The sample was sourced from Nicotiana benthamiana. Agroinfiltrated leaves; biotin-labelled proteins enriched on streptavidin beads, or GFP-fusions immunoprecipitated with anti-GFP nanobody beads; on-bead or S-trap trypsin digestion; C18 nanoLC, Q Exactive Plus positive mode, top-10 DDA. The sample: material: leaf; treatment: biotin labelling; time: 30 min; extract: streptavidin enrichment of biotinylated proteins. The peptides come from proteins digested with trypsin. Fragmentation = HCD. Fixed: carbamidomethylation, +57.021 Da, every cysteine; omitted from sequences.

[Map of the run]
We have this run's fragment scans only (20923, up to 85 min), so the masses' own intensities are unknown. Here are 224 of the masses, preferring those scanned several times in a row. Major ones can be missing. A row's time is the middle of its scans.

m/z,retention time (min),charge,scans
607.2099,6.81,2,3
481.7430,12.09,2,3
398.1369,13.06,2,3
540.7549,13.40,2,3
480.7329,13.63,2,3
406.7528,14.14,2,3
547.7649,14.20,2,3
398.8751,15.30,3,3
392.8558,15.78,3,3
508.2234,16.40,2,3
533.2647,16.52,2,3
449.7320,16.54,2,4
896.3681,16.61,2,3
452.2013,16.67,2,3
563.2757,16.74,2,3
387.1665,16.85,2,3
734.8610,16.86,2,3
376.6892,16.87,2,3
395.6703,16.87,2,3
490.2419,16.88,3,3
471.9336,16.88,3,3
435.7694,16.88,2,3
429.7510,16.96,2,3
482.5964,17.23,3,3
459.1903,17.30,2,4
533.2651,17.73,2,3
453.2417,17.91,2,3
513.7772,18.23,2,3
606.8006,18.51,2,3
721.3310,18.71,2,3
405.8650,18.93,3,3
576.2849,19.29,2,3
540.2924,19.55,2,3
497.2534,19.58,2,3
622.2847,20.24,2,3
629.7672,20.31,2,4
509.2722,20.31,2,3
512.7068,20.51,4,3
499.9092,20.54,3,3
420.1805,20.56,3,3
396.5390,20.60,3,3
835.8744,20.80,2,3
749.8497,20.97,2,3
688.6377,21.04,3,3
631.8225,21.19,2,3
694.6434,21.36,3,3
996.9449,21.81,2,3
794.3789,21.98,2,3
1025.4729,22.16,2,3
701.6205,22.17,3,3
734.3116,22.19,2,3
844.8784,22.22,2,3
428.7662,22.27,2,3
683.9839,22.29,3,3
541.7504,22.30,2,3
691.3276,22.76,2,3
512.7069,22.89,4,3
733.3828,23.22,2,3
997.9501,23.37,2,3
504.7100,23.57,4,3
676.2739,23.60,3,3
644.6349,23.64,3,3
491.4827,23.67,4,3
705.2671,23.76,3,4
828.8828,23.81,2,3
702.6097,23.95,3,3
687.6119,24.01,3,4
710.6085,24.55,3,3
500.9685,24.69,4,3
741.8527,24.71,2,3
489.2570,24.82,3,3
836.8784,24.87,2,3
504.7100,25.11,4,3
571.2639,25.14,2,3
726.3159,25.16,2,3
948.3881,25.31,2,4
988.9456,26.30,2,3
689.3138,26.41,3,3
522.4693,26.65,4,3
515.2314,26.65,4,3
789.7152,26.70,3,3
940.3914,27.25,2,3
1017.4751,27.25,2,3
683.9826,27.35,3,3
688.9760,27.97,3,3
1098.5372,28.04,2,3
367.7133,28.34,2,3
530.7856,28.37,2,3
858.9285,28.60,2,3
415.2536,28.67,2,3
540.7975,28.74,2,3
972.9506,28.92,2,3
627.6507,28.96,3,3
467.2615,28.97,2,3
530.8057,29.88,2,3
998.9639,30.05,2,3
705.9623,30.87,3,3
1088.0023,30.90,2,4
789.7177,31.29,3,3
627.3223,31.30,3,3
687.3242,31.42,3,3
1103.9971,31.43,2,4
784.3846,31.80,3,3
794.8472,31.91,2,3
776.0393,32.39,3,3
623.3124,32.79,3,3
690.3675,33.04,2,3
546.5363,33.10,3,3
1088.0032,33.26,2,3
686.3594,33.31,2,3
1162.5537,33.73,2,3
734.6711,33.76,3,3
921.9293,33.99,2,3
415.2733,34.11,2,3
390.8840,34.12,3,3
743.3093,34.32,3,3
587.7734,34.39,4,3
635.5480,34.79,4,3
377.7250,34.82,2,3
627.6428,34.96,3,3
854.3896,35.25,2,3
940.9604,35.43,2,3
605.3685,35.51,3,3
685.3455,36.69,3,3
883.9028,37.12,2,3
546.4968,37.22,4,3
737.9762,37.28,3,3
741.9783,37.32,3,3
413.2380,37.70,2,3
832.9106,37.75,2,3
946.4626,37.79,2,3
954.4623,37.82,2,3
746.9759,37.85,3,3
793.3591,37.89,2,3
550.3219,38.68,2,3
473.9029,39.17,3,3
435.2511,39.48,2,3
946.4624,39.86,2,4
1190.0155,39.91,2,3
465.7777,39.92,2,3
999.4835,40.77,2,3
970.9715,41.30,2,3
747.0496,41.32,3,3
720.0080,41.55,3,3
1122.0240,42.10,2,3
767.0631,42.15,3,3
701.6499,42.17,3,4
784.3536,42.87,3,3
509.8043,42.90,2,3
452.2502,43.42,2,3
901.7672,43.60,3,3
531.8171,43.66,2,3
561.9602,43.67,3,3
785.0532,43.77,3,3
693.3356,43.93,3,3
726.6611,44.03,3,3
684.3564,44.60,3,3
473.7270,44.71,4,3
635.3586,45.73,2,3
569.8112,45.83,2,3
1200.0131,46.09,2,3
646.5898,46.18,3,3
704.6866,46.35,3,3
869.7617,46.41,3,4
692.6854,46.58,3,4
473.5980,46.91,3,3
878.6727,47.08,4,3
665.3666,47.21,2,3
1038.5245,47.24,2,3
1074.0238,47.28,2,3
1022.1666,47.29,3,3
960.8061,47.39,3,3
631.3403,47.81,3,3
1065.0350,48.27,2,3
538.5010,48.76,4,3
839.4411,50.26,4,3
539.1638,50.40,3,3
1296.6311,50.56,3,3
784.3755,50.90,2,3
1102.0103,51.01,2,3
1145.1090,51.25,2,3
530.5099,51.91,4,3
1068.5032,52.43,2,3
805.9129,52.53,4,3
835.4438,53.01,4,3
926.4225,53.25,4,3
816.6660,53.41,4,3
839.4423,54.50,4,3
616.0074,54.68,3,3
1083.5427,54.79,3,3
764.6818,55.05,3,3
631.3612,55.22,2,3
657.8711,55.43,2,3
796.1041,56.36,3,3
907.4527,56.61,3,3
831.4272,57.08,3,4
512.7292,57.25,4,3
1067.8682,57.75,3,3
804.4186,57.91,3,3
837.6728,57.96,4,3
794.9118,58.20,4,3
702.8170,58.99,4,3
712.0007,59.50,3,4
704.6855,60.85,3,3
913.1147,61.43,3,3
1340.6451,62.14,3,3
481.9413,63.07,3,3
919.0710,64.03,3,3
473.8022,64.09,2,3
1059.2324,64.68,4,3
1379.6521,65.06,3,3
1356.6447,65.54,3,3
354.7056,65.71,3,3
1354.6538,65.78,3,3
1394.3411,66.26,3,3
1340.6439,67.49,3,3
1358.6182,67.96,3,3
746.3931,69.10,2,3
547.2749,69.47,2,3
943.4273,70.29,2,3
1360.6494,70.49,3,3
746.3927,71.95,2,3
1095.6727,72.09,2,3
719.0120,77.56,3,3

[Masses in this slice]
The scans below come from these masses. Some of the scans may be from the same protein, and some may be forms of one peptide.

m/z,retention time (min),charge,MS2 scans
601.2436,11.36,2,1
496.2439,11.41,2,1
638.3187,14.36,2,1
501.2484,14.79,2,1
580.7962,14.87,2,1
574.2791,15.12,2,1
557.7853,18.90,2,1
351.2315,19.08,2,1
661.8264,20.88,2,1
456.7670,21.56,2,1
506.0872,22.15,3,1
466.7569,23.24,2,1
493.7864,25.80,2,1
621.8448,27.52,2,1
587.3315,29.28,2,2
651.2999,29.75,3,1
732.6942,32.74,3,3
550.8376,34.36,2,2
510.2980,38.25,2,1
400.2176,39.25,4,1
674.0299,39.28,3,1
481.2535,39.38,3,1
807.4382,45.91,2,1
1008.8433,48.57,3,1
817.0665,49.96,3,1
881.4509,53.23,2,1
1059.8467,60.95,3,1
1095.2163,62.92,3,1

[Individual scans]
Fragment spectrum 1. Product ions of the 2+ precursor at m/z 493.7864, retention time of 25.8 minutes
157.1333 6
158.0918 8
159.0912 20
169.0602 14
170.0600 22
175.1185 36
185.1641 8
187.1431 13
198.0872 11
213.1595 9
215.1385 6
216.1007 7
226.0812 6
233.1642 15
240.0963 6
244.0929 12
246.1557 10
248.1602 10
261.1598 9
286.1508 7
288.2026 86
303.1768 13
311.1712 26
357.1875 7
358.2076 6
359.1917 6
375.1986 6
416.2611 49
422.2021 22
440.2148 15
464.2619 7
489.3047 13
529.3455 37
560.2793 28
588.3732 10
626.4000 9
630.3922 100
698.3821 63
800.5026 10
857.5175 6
ID: EGGITILQR (good, 90%) or EGGITLLQR (speculative, 5%)
Fragment matches (top candidate): y1-NH3 (158.0918), b2-H2O (169.0602), y1 (175.1185), IT-CO internal (187.1431), IT internal (215.1385), a3 (216.1007), b3-H2O (226.0812), b3 (244.0929), y2-NH3 (286.1508), y2 (303.1768), y3 (416.2611), b5-H2O (440.2148), y4 (529.3455), y5 (630.3922), y7 (800.5026), y8 (857.5175)

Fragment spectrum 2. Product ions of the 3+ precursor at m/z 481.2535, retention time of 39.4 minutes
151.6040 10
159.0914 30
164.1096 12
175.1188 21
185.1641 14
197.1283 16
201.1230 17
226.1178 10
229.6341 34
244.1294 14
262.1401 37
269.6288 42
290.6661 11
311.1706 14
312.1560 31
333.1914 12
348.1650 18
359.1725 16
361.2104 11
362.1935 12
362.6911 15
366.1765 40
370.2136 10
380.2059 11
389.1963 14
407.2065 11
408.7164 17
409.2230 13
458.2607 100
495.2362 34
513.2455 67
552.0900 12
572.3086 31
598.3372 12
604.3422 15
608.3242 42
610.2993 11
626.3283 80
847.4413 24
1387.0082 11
ID: EVHFLPFNPVDK (firm, 99%)
Fragment matches: PV internal (197.1283), a2 (201.1230), y4(2+) (229.6341), y2-H2O (244.1294), y2 (262.1401), NPV internal (311.1706), PVD internal (312.1560), b3-H2O (348.1650), PFN internal (359.1725), y3 (361.2104), b6(2+) (362.1935), b3 (366.1765), y7(2+) (408.7164), y4 (458.2607), b4-H2O (495.2362), b4 (513.2455), y5 (572.3086), a5 (598.3372), b5-H2O (608.3242), b5 (626.3283)

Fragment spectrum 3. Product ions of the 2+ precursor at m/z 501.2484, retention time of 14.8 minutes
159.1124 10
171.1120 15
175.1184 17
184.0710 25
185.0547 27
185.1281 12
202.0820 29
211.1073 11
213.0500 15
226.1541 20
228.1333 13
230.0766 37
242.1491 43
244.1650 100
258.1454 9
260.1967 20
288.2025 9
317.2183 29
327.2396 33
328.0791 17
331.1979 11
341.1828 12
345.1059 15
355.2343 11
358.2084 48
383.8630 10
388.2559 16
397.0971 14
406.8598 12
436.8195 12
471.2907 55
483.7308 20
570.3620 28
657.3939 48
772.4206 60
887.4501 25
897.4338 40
ID: NDDSVINPK (firm, 99%)
Fragment matches: a2 (202.0820), b2-NH3 (213.0500), y2-H2O (226.1541), IN internal (228.1333), b2 (230.0766), y2 (244.1650), b3-NH3 (328.0791), y3-NH3 (341.1828), b3 (345.1059), y3 (358.2084), y4 (471.2907), y5 (570.3620), y6 (657.3939), y7 (772.4206), y8 (887.4501)

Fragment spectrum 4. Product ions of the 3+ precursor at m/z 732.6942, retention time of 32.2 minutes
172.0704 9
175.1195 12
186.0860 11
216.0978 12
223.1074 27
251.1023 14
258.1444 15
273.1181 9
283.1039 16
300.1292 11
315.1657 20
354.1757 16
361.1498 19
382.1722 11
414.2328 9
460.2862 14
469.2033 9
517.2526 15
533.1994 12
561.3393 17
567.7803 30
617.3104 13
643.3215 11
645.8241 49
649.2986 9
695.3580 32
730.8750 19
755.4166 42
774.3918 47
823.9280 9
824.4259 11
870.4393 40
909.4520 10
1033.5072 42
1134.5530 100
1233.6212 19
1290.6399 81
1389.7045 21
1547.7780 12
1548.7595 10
ID: unassigned

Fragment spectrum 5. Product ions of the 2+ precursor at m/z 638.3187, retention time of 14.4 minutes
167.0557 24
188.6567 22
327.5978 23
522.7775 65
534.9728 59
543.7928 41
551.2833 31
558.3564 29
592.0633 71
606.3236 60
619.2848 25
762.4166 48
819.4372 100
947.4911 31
ID: SSGPQGGVGTVSSR (good, 90%)
Fragment matches: y11(2+) (522.7775), y12(2+) (551.2833), y6 (606.3236), y8 (762.4166), y9 (819.4372), y10 (947.4911)

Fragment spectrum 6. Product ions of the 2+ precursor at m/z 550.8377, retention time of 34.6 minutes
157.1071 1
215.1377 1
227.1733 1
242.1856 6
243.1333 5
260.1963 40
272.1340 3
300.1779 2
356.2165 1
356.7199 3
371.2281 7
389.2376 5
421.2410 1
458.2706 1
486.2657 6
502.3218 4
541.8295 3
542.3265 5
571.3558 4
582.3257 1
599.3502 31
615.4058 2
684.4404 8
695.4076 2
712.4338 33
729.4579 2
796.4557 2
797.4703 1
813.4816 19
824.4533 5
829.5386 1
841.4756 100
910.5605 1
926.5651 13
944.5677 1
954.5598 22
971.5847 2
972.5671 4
ID: LSRELELLK (fair, 65%) or RILSLEEIK (speculative, 10%)
Fragment matches (top candidate): EL-CO internal (215.1377), LL internal (227.1733), y2-H2O (242.1856), EL internal (243.1333), y2 (260.1963), b5(2+) (300.1779), LEL internal (356.2165), b7(2+) (421.2410), a4 (458.2706), b4 (486.2657), y4 (502.3218), p-H2O(2+) (541.8295), p-NH3(2+) (542.3265), a5 (571.3558), b5-NH3 (582.3257), b5 (599.3502), y5 (615.4058), a7 (813.4816), b7-NH3 (824.4533), b7 (841.4756), a8 (926.5651), b8 (954.5598)

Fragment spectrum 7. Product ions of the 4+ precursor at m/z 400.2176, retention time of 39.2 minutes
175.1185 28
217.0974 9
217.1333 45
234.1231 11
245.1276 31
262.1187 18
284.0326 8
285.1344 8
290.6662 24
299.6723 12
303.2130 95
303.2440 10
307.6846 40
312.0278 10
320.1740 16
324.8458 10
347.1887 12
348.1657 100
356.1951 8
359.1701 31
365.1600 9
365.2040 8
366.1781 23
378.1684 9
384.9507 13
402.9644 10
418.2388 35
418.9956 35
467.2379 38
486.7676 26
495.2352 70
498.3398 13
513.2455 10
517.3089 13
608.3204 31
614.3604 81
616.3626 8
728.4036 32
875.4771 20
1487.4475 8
Relative to scan 2, the neutral mass is about 156.10 Da heavier. Shared peaks include that scan's b3 and b4. Moved by the same mass, divided by the ion's charge: scan 2's y2 to 418.2388 (y3 here), y3 to 517.3089 (y4 here), y4 to 614.3604 (y5 here), y4(2+) to 307.6846 (y5(2+) here), y5 to 728.4036 (y6 here).
ID: EVHFLPFNPVDKR (firm, 99%)
Fragment matches: y1 (175.1185), PF-CO internal (217.1333), FN-CO internal (234.1231), PF internal (245.1276), FN internal (262.1187), HF internal (285.1344), y2 (303.2130), y5(2+) (307.6846), y8(3+) (324.8458), b3-H2O (348.1657), y6-NH3(2+) (356.1951), PFN internal (359.1701), b3 (366.1781), y3 (418.2388), y8(2+) (486.7676), b4-H2O (495.2352), b4 (513.2455), y4 (517.3089), b5-H2O (608.3204), y5 (614.3604), y6 (728.4036), y7 (875.4771)

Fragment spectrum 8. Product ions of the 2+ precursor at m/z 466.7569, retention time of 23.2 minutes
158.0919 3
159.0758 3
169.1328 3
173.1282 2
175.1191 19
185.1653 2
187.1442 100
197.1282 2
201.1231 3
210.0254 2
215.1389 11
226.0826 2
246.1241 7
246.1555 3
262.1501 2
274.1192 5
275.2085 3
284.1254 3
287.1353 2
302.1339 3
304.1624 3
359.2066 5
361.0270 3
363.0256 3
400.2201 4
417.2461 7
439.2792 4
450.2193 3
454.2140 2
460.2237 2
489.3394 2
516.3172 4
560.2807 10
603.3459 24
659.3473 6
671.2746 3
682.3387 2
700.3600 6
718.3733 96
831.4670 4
ID: TIDSVLER (firm, 99%)
Fragment matches: y1-NH3 (158.0919), y1 (175.1191), a2 (187.1442), b2-H2O (197.1282), b2 (215.1389), DSV-H2O internal (284.1254), y2-NH3 (287.1353), DSV internal (302.1339), y2 (304.1624), y3-NH3 (400.2201), y3 (417.2461), y4 (516.3172), y5 (603.3459), y6-H2O (700.3600), y6 (718.3733)

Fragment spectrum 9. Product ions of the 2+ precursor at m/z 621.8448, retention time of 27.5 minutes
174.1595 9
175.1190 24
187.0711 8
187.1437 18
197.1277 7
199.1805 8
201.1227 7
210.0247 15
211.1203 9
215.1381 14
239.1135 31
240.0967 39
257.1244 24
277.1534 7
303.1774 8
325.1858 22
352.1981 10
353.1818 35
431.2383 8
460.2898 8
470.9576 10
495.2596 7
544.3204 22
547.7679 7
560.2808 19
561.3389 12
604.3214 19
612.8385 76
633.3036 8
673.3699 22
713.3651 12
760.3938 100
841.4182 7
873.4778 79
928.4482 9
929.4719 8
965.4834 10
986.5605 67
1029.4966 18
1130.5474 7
ID: QQILSELQQR (firm, 99%)
Fragment matches: y1 (175.1190), LS internal (201.1227), b2-H2O (239.1135), b2-NH3 (240.0967), b2 (257.1244), y2 (303.1774), b3-H2O (352.1981), b3-NH3 (353.1818), y3 (431.2383), y4 (544.3204), p-H2O(2+) (612.8385), y6 (760.3938), y7 (873.4778), y8 (986.5605)

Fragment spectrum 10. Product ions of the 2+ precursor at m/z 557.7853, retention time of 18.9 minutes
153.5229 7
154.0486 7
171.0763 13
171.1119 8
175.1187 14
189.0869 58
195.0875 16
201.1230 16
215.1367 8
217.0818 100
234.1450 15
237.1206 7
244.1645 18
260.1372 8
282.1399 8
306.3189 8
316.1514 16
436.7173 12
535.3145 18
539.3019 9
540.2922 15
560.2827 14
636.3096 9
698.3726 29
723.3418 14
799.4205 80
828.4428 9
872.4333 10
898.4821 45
ID: SEVTYTSISK (firm, 99%)
Fragment matches: a2 (189.0869), VT internal (201.1230), b2 (217.0818), y2 (234.1450), b3 (316.1514), y5 (535.3145), y6 (698.3726), y7 (799.4205), y8 (898.4821)

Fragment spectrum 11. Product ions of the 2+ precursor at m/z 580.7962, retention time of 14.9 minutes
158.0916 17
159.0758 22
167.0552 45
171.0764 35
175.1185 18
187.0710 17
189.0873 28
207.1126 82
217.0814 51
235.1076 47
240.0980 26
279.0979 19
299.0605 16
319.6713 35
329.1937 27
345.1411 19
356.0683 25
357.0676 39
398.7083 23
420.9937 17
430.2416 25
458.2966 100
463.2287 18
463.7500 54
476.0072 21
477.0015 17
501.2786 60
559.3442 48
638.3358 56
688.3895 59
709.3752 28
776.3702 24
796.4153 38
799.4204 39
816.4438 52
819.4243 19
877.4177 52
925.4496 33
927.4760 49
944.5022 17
ID: TDQQETPTLK (firm, 99%)
Fragment matches: a2 (189.0873), b2 (217.0814), b3 (345.1411), y4 (458.2966), y8-H2O(2+) (463.7500), y5 (559.3442), y6 (688.3895), y7-NH3 (799.4204), y7 (816.4438), y8-NH3 (927.4760), y8 (944.5022)

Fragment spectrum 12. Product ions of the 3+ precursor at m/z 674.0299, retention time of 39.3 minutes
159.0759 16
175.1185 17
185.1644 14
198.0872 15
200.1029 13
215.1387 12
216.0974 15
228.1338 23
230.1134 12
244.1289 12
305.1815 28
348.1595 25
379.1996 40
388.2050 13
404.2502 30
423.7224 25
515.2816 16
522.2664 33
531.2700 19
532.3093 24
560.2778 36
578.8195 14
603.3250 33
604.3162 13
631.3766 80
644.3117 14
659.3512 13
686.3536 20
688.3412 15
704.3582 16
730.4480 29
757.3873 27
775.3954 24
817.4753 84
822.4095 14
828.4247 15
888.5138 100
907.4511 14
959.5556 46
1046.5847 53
ID: LSMIATSAAQSAASVVQVGTK (firm, 99%)
Fragment matches: SA internal (159.0759), QS-H2O internal (198.0872), AQ internal (200.1029), QS internal (216.0974), VQ internal (228.1338), SAA internal (230.1134), y3 (305.1815), y4 (404.2502), y5-NH3 (515.2816), y5 (532.3093), y12-H2O(2+) (578.8195), y6 (631.3766), b7-H2O (686.3536), b7 (704.3582), y7 (730.4480), b8-H2O (757.3873), b8 (775.3954), y8 (817.4753), b9-H2O (828.4247), y9 (888.5138), y10 (959.5556), y11 (1046.5847)

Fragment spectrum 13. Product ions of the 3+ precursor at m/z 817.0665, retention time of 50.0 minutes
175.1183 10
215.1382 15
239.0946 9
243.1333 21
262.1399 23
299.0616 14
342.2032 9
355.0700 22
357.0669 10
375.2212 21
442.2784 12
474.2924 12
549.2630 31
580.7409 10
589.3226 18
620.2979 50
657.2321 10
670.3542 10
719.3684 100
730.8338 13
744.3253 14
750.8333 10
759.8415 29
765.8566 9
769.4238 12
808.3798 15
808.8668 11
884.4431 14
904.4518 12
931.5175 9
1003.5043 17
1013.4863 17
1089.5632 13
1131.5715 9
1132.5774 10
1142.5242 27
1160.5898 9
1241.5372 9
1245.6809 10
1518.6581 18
ID: IRGIDDVDEEFNDLVVASEASR (firm, 99%)
Fragment matches: y1 (175.1183), y5 (549.2630), y6 (620.2979), b6 (670.3542), y7 (719.3684), b13-H2O(2+) (750.8333), b13(2+) (759.8415), b7 (769.4238), b8 (884.4431), y9 (931.5175), b9 (1013.4863), b10 (1142.5242), y11 (1160.5898), b13 (1518.6581)

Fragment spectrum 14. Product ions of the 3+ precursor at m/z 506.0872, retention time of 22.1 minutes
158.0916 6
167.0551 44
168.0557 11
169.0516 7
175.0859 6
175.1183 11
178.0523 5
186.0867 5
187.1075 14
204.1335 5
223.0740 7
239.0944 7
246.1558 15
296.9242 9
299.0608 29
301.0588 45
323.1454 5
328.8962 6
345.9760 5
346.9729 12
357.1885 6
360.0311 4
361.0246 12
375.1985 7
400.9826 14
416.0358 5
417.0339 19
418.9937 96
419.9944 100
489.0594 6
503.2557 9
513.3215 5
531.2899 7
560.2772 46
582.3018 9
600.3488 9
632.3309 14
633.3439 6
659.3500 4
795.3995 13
ID: unidentified

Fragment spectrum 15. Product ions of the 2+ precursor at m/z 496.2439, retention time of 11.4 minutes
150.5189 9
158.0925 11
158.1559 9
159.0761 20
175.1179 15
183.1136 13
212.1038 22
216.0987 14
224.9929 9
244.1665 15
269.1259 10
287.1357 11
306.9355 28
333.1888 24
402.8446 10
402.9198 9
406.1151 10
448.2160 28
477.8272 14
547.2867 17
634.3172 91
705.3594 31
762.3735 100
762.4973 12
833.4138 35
ID: ASAGASVDSAR (firm, 99%)
Fragment matches: y1-NH3 (158.0925), b2 (159.0761), y1 (175.1179), b3-H2O (212.1038), SAG internal (216.0987), b4-H2O (269.1259), b4 (287.1357), y3 (333.1888), y4 (448.2160), y5 (547.2867), y6 (634.3172), y7 (705.3594), y8 (762.3735), y9 (833.4138)

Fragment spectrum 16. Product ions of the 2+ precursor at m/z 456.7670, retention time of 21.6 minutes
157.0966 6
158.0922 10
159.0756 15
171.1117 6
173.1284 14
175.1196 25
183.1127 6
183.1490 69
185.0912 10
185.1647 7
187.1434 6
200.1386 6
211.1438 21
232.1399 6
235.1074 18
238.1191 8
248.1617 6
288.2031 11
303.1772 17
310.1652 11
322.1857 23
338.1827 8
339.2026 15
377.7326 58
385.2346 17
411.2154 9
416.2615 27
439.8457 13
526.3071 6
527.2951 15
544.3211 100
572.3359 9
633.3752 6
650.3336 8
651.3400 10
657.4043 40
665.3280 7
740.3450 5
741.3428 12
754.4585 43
ID: ASPIQLAGR (firm, 99%)
Fragment matches: SP-CO internal (157.0966), y1-NH3 (158.0922), b2 (159.0756), y1 (175.1196), PI-CO internal (183.1490), SP internal (185.0912), PI internal (211.1438), y2 (232.1399), b3-H2O (238.1191), y3 (303.1772), PIQ internal (339.2026), y7(2+) (377.7326), y4 (416.2615), y5-NH3 (527.2951), y5 (544.3211), y6 (657.4043), y7 (754.4585)

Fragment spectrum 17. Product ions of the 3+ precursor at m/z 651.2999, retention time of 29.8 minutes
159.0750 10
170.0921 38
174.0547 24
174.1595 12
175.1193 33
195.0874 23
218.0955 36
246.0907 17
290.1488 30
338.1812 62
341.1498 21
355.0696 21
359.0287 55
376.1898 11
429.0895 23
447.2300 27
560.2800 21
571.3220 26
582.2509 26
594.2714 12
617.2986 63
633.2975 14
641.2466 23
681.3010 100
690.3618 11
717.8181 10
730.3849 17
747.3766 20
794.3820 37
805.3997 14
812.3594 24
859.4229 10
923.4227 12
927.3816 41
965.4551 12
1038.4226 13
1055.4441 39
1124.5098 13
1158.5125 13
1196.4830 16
ID: VW[Trp->Kynurenin]LDPNEGNEISM[Oxidation]ANSR (good, 90%)
Fragment matches: y1 (175.1193), b2 (290.1488), y6(2+) (341.1498), y3 (376.1898), y4 (447.2300), y5 (594.2714), y6-CH4SO (617.2986), y6 (681.3010), y13(2+) (717.8181), y7-CH4SO (730.3849), y7 (794.3820), y8-CH4SO (859.4229), y8 (923.4227), b10 (1158.5125)

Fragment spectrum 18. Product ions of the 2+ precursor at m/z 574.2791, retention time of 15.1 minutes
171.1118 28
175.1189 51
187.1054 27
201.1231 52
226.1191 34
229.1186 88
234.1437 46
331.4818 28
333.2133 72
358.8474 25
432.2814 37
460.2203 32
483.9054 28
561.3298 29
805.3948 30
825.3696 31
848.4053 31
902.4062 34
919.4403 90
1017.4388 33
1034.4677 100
ID: LDNDEEVVSK (firm, 99%)
Fragment matches: a2 (201.1231), b2 (229.1186), y2 (234.1437), y3 (333.2133), y4 (432.2814), y8(2+) (460.2203), y5 (561.3298), y7 (805.3948), y8-NH3 (902.4062), y8 (919.4403), y9-NH3 (1017.4388), y9 (1034.4677)

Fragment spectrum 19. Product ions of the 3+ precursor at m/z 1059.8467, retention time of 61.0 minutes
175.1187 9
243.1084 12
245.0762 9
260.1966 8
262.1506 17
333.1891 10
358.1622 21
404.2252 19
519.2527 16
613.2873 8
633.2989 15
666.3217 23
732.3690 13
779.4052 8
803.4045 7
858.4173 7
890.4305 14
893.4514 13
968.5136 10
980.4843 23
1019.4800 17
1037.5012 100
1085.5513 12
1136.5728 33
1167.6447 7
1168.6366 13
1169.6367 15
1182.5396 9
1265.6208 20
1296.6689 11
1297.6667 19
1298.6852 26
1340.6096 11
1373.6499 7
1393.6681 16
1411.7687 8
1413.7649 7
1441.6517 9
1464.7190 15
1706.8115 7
ID: EDIVSSLNQVESAVNQAQEVGSNIFDAASR (firm, 99%)
Fragment matches: y1 (175.1187), NQ internal (243.1084), b2 (245.0762), y2 (262.1506), y3 (333.1891), b3 (358.1622), y4 (404.2252), y5 (519.2527), b6-H2O (613.2873), y6 (666.3217), y7 (779.4052), b8 (858.4173), y8 (893.4514), y9 (980.4843), y10-H2O (1019.4800), y10 (1037.5012), b10 (1085.5513), y11 (1136.5728), y12 (1265.6208), y13 (1393.6681), y14 (1464.7190), y16 (1706.8115)

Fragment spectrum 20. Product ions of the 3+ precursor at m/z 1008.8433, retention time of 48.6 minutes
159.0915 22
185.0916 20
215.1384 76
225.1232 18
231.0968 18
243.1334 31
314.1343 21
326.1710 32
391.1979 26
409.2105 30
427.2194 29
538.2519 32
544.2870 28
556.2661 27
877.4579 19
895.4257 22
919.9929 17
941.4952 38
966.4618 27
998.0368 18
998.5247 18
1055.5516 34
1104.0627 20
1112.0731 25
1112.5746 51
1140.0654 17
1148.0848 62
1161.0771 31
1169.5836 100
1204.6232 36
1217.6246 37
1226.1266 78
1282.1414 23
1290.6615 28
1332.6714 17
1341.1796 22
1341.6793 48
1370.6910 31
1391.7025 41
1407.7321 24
ID: ELTTEIDNNIEQISSYK[Carbamyl]SEITELRR (speculative, 35%)
Fragment matches: a2 (215.1384), b2-H2O (225.1232), TE internal (231.0968), b2 (243.1334), b3-H2O (326.1710), b4-H2O (427.2194), b5-H2O (556.2661), y15(2+) (941.4952), y16(2+) (998.0368), y18(2+) (1112.0731), y18(2+) 13C (1112.5746), y19-NH3(2+) (1161.0771), y19(2+) (1169.5836), y20-NH3(2+) (1217.6246), y20(2+) (1226.1266), y21-NH3(2+) (1282.1414), y21(2+) (1290.6615), y22-NH3(2+) (1332.6714), y22(2+) (1341.1796), y22(2+) 13C (1341.6793), y23(2+) (1391.7025), y11-NH3 (1407.7321)

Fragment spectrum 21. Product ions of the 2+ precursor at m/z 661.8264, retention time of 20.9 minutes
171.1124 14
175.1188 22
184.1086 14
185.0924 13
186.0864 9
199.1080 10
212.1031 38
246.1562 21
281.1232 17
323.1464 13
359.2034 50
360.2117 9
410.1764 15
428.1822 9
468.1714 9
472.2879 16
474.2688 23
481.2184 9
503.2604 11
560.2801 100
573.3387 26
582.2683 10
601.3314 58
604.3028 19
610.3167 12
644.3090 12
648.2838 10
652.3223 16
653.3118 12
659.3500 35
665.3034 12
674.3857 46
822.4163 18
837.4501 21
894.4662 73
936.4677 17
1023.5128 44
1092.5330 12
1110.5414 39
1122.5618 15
ID: NPSEGYTTLPSR picked at isotope +1 (firm, 99%)
Fragment matches: y1 (175.1188), a2 (184.1086), PS internal (185.0924), b2 (212.1031), b3-H2O (281.1232), y3 (359.2034), b4 (428.1822), b5-NH3 (468.1714), y4 (472.2879), y9-H2O(2+) (503.2604), y5 (573.3387), y11(2+) (604.3028), p-H2O(2+) (652.3223), y6 (674.3857), y7 (837.4501), y8 (894.4662), y9 (1023.5128), y10-H2O (1092.5330), y10 (1110.5414)

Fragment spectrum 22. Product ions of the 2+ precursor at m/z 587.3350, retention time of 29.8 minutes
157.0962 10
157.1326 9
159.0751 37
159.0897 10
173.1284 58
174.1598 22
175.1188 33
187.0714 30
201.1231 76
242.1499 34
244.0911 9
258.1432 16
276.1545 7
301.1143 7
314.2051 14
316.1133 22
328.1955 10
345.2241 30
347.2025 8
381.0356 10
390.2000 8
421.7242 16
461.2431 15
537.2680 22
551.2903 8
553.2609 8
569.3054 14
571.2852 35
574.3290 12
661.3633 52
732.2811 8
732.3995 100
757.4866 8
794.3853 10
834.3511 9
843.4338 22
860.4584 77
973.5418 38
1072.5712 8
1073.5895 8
ID: SLLQASLNATR (firm, 99%)
Fragment matches: AS internal (159.0751), a2 (173.1284), y1 (175.1188), b2 (201.1231), LQ internal (242.1499), b3 (314.2051), y3 (347.2025), y8-H2O(2+) (421.7242), y4 (461.2431), y5 (574.3290), y6 (661.3633), y7 (732.3995), y8-NH3 (843.4338), y8 (860.4584), y9 (973.5418)

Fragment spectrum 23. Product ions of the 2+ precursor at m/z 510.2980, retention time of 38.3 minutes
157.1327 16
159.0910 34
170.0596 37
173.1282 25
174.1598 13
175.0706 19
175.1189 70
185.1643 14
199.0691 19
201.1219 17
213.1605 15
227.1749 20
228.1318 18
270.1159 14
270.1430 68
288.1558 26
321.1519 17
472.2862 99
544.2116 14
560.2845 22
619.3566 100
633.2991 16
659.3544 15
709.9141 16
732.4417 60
ID: SSLLFPSLR (firm, 99%)
Fragment matches: SL-CO internal (173.1282), b2 (175.0706), y1 (175.1189), SL internal (201.1219), LL internal (227.1749), y4-NH3(2+) (228.1318), b3-H2O (270.1430), b3 (288.1558), y4 (472.2862), y5 (619.3566), y6 (732.4417)

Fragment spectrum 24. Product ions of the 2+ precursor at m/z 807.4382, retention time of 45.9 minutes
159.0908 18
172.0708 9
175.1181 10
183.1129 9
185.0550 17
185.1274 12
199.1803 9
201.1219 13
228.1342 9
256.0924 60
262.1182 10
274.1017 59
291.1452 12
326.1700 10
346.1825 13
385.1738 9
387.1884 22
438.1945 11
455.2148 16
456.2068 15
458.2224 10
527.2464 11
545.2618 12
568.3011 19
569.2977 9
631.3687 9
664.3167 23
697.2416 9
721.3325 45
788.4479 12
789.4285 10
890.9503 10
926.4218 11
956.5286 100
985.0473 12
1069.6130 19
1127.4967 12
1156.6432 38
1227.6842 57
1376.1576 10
ID: DSAIASLPVEELIEK (good, 90%)
Fragment matches: SL-H2O internal (183.1129), b2-H2O (185.0550), AI internal (185.1274), SL internal (201.1219), b3-H2O (256.0924), b3 (274.1017), PVE internal (326.1700), b4 (387.1884), PVEE internal (455.2148), b5 (458.2224), b6-H2O (527.2464), b6 (545.2618), PVEEL internal (568.3011), y5 (631.3687), y8 (956.5286), y9 (1069.6130), y10 (1156.6432), y11 (1227.6842)

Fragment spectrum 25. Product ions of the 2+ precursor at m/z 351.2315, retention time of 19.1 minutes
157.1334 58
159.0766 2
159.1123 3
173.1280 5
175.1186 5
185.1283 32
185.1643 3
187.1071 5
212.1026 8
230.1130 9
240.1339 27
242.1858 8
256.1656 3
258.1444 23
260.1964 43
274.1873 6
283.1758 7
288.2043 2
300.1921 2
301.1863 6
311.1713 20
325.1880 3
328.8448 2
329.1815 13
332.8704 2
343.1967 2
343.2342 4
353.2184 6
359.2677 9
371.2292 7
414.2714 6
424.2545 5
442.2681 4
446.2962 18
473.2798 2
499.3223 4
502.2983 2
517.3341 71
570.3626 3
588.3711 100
ID: LAASVLK (firm, 99%)
Fragment matches: a2 (157.1334), AS internal (159.0766), SV-CO internal (159.1123), b2 (185.1283), SV internal (187.1071), AAS-H2O internal (212.1026), AAS internal (230.1130), ASV-H2O internal (240.1339), y2-H2O (242.1858), b3 (256.1656), ASV internal (258.1444), y2 (260.1964), SVL internal (300.1921), b4-H2O (325.1880), AASV internal (329.1815), b4 (343.1967), y3 (359.2677), ASVL internal (371.2292), a5 (414.2714), b5-H2O (424.2545), b5 (442.2681), y4 (446.2962), y5-H2O (499.3223), y5 (517.3341), y6-H2O (570.3626), y6 (588.3711)

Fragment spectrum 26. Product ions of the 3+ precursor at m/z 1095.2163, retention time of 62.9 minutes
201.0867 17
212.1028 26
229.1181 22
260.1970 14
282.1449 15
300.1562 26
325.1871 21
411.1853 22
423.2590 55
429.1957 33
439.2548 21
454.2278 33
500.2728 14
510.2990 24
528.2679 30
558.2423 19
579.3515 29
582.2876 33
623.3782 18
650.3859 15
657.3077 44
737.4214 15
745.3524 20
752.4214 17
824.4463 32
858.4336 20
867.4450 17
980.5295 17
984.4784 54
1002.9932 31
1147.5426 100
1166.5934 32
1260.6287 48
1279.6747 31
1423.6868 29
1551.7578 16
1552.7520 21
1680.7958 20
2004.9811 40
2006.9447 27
ID: EAVEVEPILDALPNLEQYIYCSSAGVYLK (firm, 99%)
Fragment matches: b2 (201.0867), PN internal (212.1028), VE internal (229.1181), y2 (260.1970), b3-H2O (282.1449), b3 (300.1562), LPN internal (325.1871), b4-H2O (411.1853), y3 (423.2590), b4 (429.1957), VEPI internal (439.2548), PNLE internal (454.2278), a5 (500.2728), b5 (528.2679), y5 (579.3515), PNLEQ internal (582.2876), PILDAL internal (623.3782), y6 (650.3859), b6 (657.3077), y7 (737.4214), PNLEQY internal (745.3524), y8 (824.4463), b8 (867.4450), b9 (980.5295), y9 (984.4784), y17(2+) (1002.9932), y10 (1147.5426), b11 (1166.5934), y11 (1260.6287), b12 (1279.6747), y12 (1423.6868), y13 (1551.7578), y13 13C (1552.7520), y14 (1680.7958), y17 (2004.9811)

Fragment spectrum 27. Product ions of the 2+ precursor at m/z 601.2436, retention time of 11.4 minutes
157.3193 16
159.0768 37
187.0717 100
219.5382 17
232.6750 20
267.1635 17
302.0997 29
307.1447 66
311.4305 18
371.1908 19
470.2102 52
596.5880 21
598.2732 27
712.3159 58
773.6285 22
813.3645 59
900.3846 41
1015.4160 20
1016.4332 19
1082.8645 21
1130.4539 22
ID: ADDSTNQYCK (firm, 99%)
Fragment matches: a2 (159.0768), b2 (187.0717), b3 (302.0997), y2 (307.1447), y3 (470.2102), y4 (598.2732), y5 (712.3159), y6 (813.3645), y7 (900.3846), y8 (1015.4160), y9 (1130.4539)

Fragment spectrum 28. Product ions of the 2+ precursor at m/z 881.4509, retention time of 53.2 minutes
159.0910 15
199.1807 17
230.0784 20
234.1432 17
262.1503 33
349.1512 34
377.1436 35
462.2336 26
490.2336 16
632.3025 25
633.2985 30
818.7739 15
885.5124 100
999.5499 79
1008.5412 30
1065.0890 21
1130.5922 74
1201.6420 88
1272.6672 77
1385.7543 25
ID: N[Deamidated]GGFLAAMNPLNTVVSR (good, 95%)
Fragment matches: b3 (230.0784), y2 (262.1503), a4 (349.1512), b4 (377.1436), a5 (462.2336), b5 (490.2336), b7 (632.3025), y8 (885.5124), y9 (999.5499), y10 (1130.5922), y11 (1201.6420), y12 (1272.6672), y13 (1385.7543)

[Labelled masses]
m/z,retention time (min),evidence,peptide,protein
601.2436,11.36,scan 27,ADDSTNQYCK,Sugar carrier protein C-like (A0A1U7XVK1)
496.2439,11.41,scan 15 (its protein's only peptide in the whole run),ASAGASVDSAR,26S proteasome non-ATPase regulatory subunit 2 homolog (A0A1U7VA32) (rests on one peptide)
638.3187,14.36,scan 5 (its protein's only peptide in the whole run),SSGPQGGVGTVSSR,Uncharacterized membrane protein At1g16860-like (A0A1U7YPS0) (rests on one peptide)
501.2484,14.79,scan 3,NDDSVINPK,Uncharacterized protein LOC104235495 (A0A1U7XM61)
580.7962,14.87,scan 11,TDQQETPTLK,Uncharacterized protein LOC104235495 (A0A1U7XM61)
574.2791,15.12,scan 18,LDNDEEVVSK,HT1
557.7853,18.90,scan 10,SEVTYTSISK,Protein IQ-DOMAIN 32 (A0A1U7Y9Y8)
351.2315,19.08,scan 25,LAASVLK,Ribosomal protein L19 (A0A1U7WJF7)
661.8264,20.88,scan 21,NPSEGYTTLPSR picked at isotope +1,HT1
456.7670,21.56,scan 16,ASPIQLAGR,Nuclear transport factor 2 (A0AC58TT18)
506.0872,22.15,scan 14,unlabelled,-
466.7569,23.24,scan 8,TIDSVLER,VAMP-like protein YKT61 (A0A1U7VGJ5)
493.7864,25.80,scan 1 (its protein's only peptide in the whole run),EGGITILQR,Protein NRT1/ PTR FAMILY 2.11-like (A0A1U7YIY3) (rests on one peptide)
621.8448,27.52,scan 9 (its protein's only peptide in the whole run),QQILSELQQR,Uncharacterized protein LOC104216993 (A0A1U7VBP3) (rests on one peptide)
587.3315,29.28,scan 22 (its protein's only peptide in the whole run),SLLQASLNATR,Probable complex I intermediate-associated protein 30 (A0A1U7VRP4) (rests on one peptide)
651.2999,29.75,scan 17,VW[Trp->Kynurenin]LDPNEGNEISM[Oxidation]ANSR,Ribosomal protein L19 (A0A1U7WJF7)
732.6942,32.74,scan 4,unlabelled,-
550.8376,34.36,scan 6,LSRELELLK (uncertain),"Uncharacterized protein LOC104221659 (A0A1U7VXF7), if the peptide is right"
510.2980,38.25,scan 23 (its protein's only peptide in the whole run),SSLLFPSLR,Protein NEDD1 isoform X1 (A0A1U7Y6T8) (rests on one peptide)
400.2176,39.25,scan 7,EVHFLPFNPVDKR,Plasma membrane ATPase (A0A1U7YHG3)
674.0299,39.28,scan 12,LSMIATSAAQSAASVVQVGTK,Probable ADP-ribosylation factor GTPase-activating protein AGD6 (A0A1S4CG53)
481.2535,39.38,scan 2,EVHFLPFNPVDK,Plasma membrane ATPase (A0A1U7YHG3)
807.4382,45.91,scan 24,DSAIASLPVEELIEK,Plasma membrane ATPase (A0A1U7YHG3)
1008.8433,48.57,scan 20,ELTTEIDNNIEQISSYK[Carbamyl]SEITELRR (only a guess),"KRT10 of Homo sapiens (or a close relative), a contaminant, if the peptide is right"
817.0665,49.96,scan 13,IRGIDDVDEEFNDLVVASEASR,Sugar carrier protein C-like (A0A1U7XVK1)
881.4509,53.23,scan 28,N[Deamidated]GGFLAAMNPLNTVVSR,Uncharacterized protein LOC104235495 (A0A1U7XM61)
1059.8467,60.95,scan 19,EDIVSSLNQVESAVNQAQEVGSNIFDAASR,NbCAS
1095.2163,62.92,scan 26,EAVEVEPILDALPNLEQYIYCSSAGVYLK,"Chloroplast stem-loop binding protein of 41 kDa b, chloroplastic (A0A1S3Z334)"

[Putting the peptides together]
- Scans 2, 7 and 24: 3 peptides of Plasma membrane ATPase (LOC104244523, A0A1U7YHG3, Nicotiana sylvestris). These scans cover residues 397-409 and 546-560 of its 952 residues.
- Scans 3, 11 and 28: 3 peptides of Uncharacterized protein LOC104235495 (LOC104235495, A0A1U7XM61, Nicotiana sylvestris). These scans cover residues 117-125, 560-569 and 601-617 of its 931 residues.
- Scans 13 and 27: 2 peptides of Sugar carrier protein C-like (LOC104237949, A0A1U7XVK1, Nicotiana sylvestris). These scans cover residues 67-76 and 243-264 of its 523 residues.
- Scans 17 and 25: 2 peptides of Ribosomal protein L19 (LOC104224431, A0A1U7WJF7, Nicotiana sylvestris). These scans cover residues 10-16 and 22-38 of its 214 residues.
- Scans 18 and 21: 2 peptides of non-specific serine/threonine protein kinase (HT1, A0A1P8SF02, Nicotiana benthamiana). These scans cover residues 12-21 and 175-186 of its 398 residues.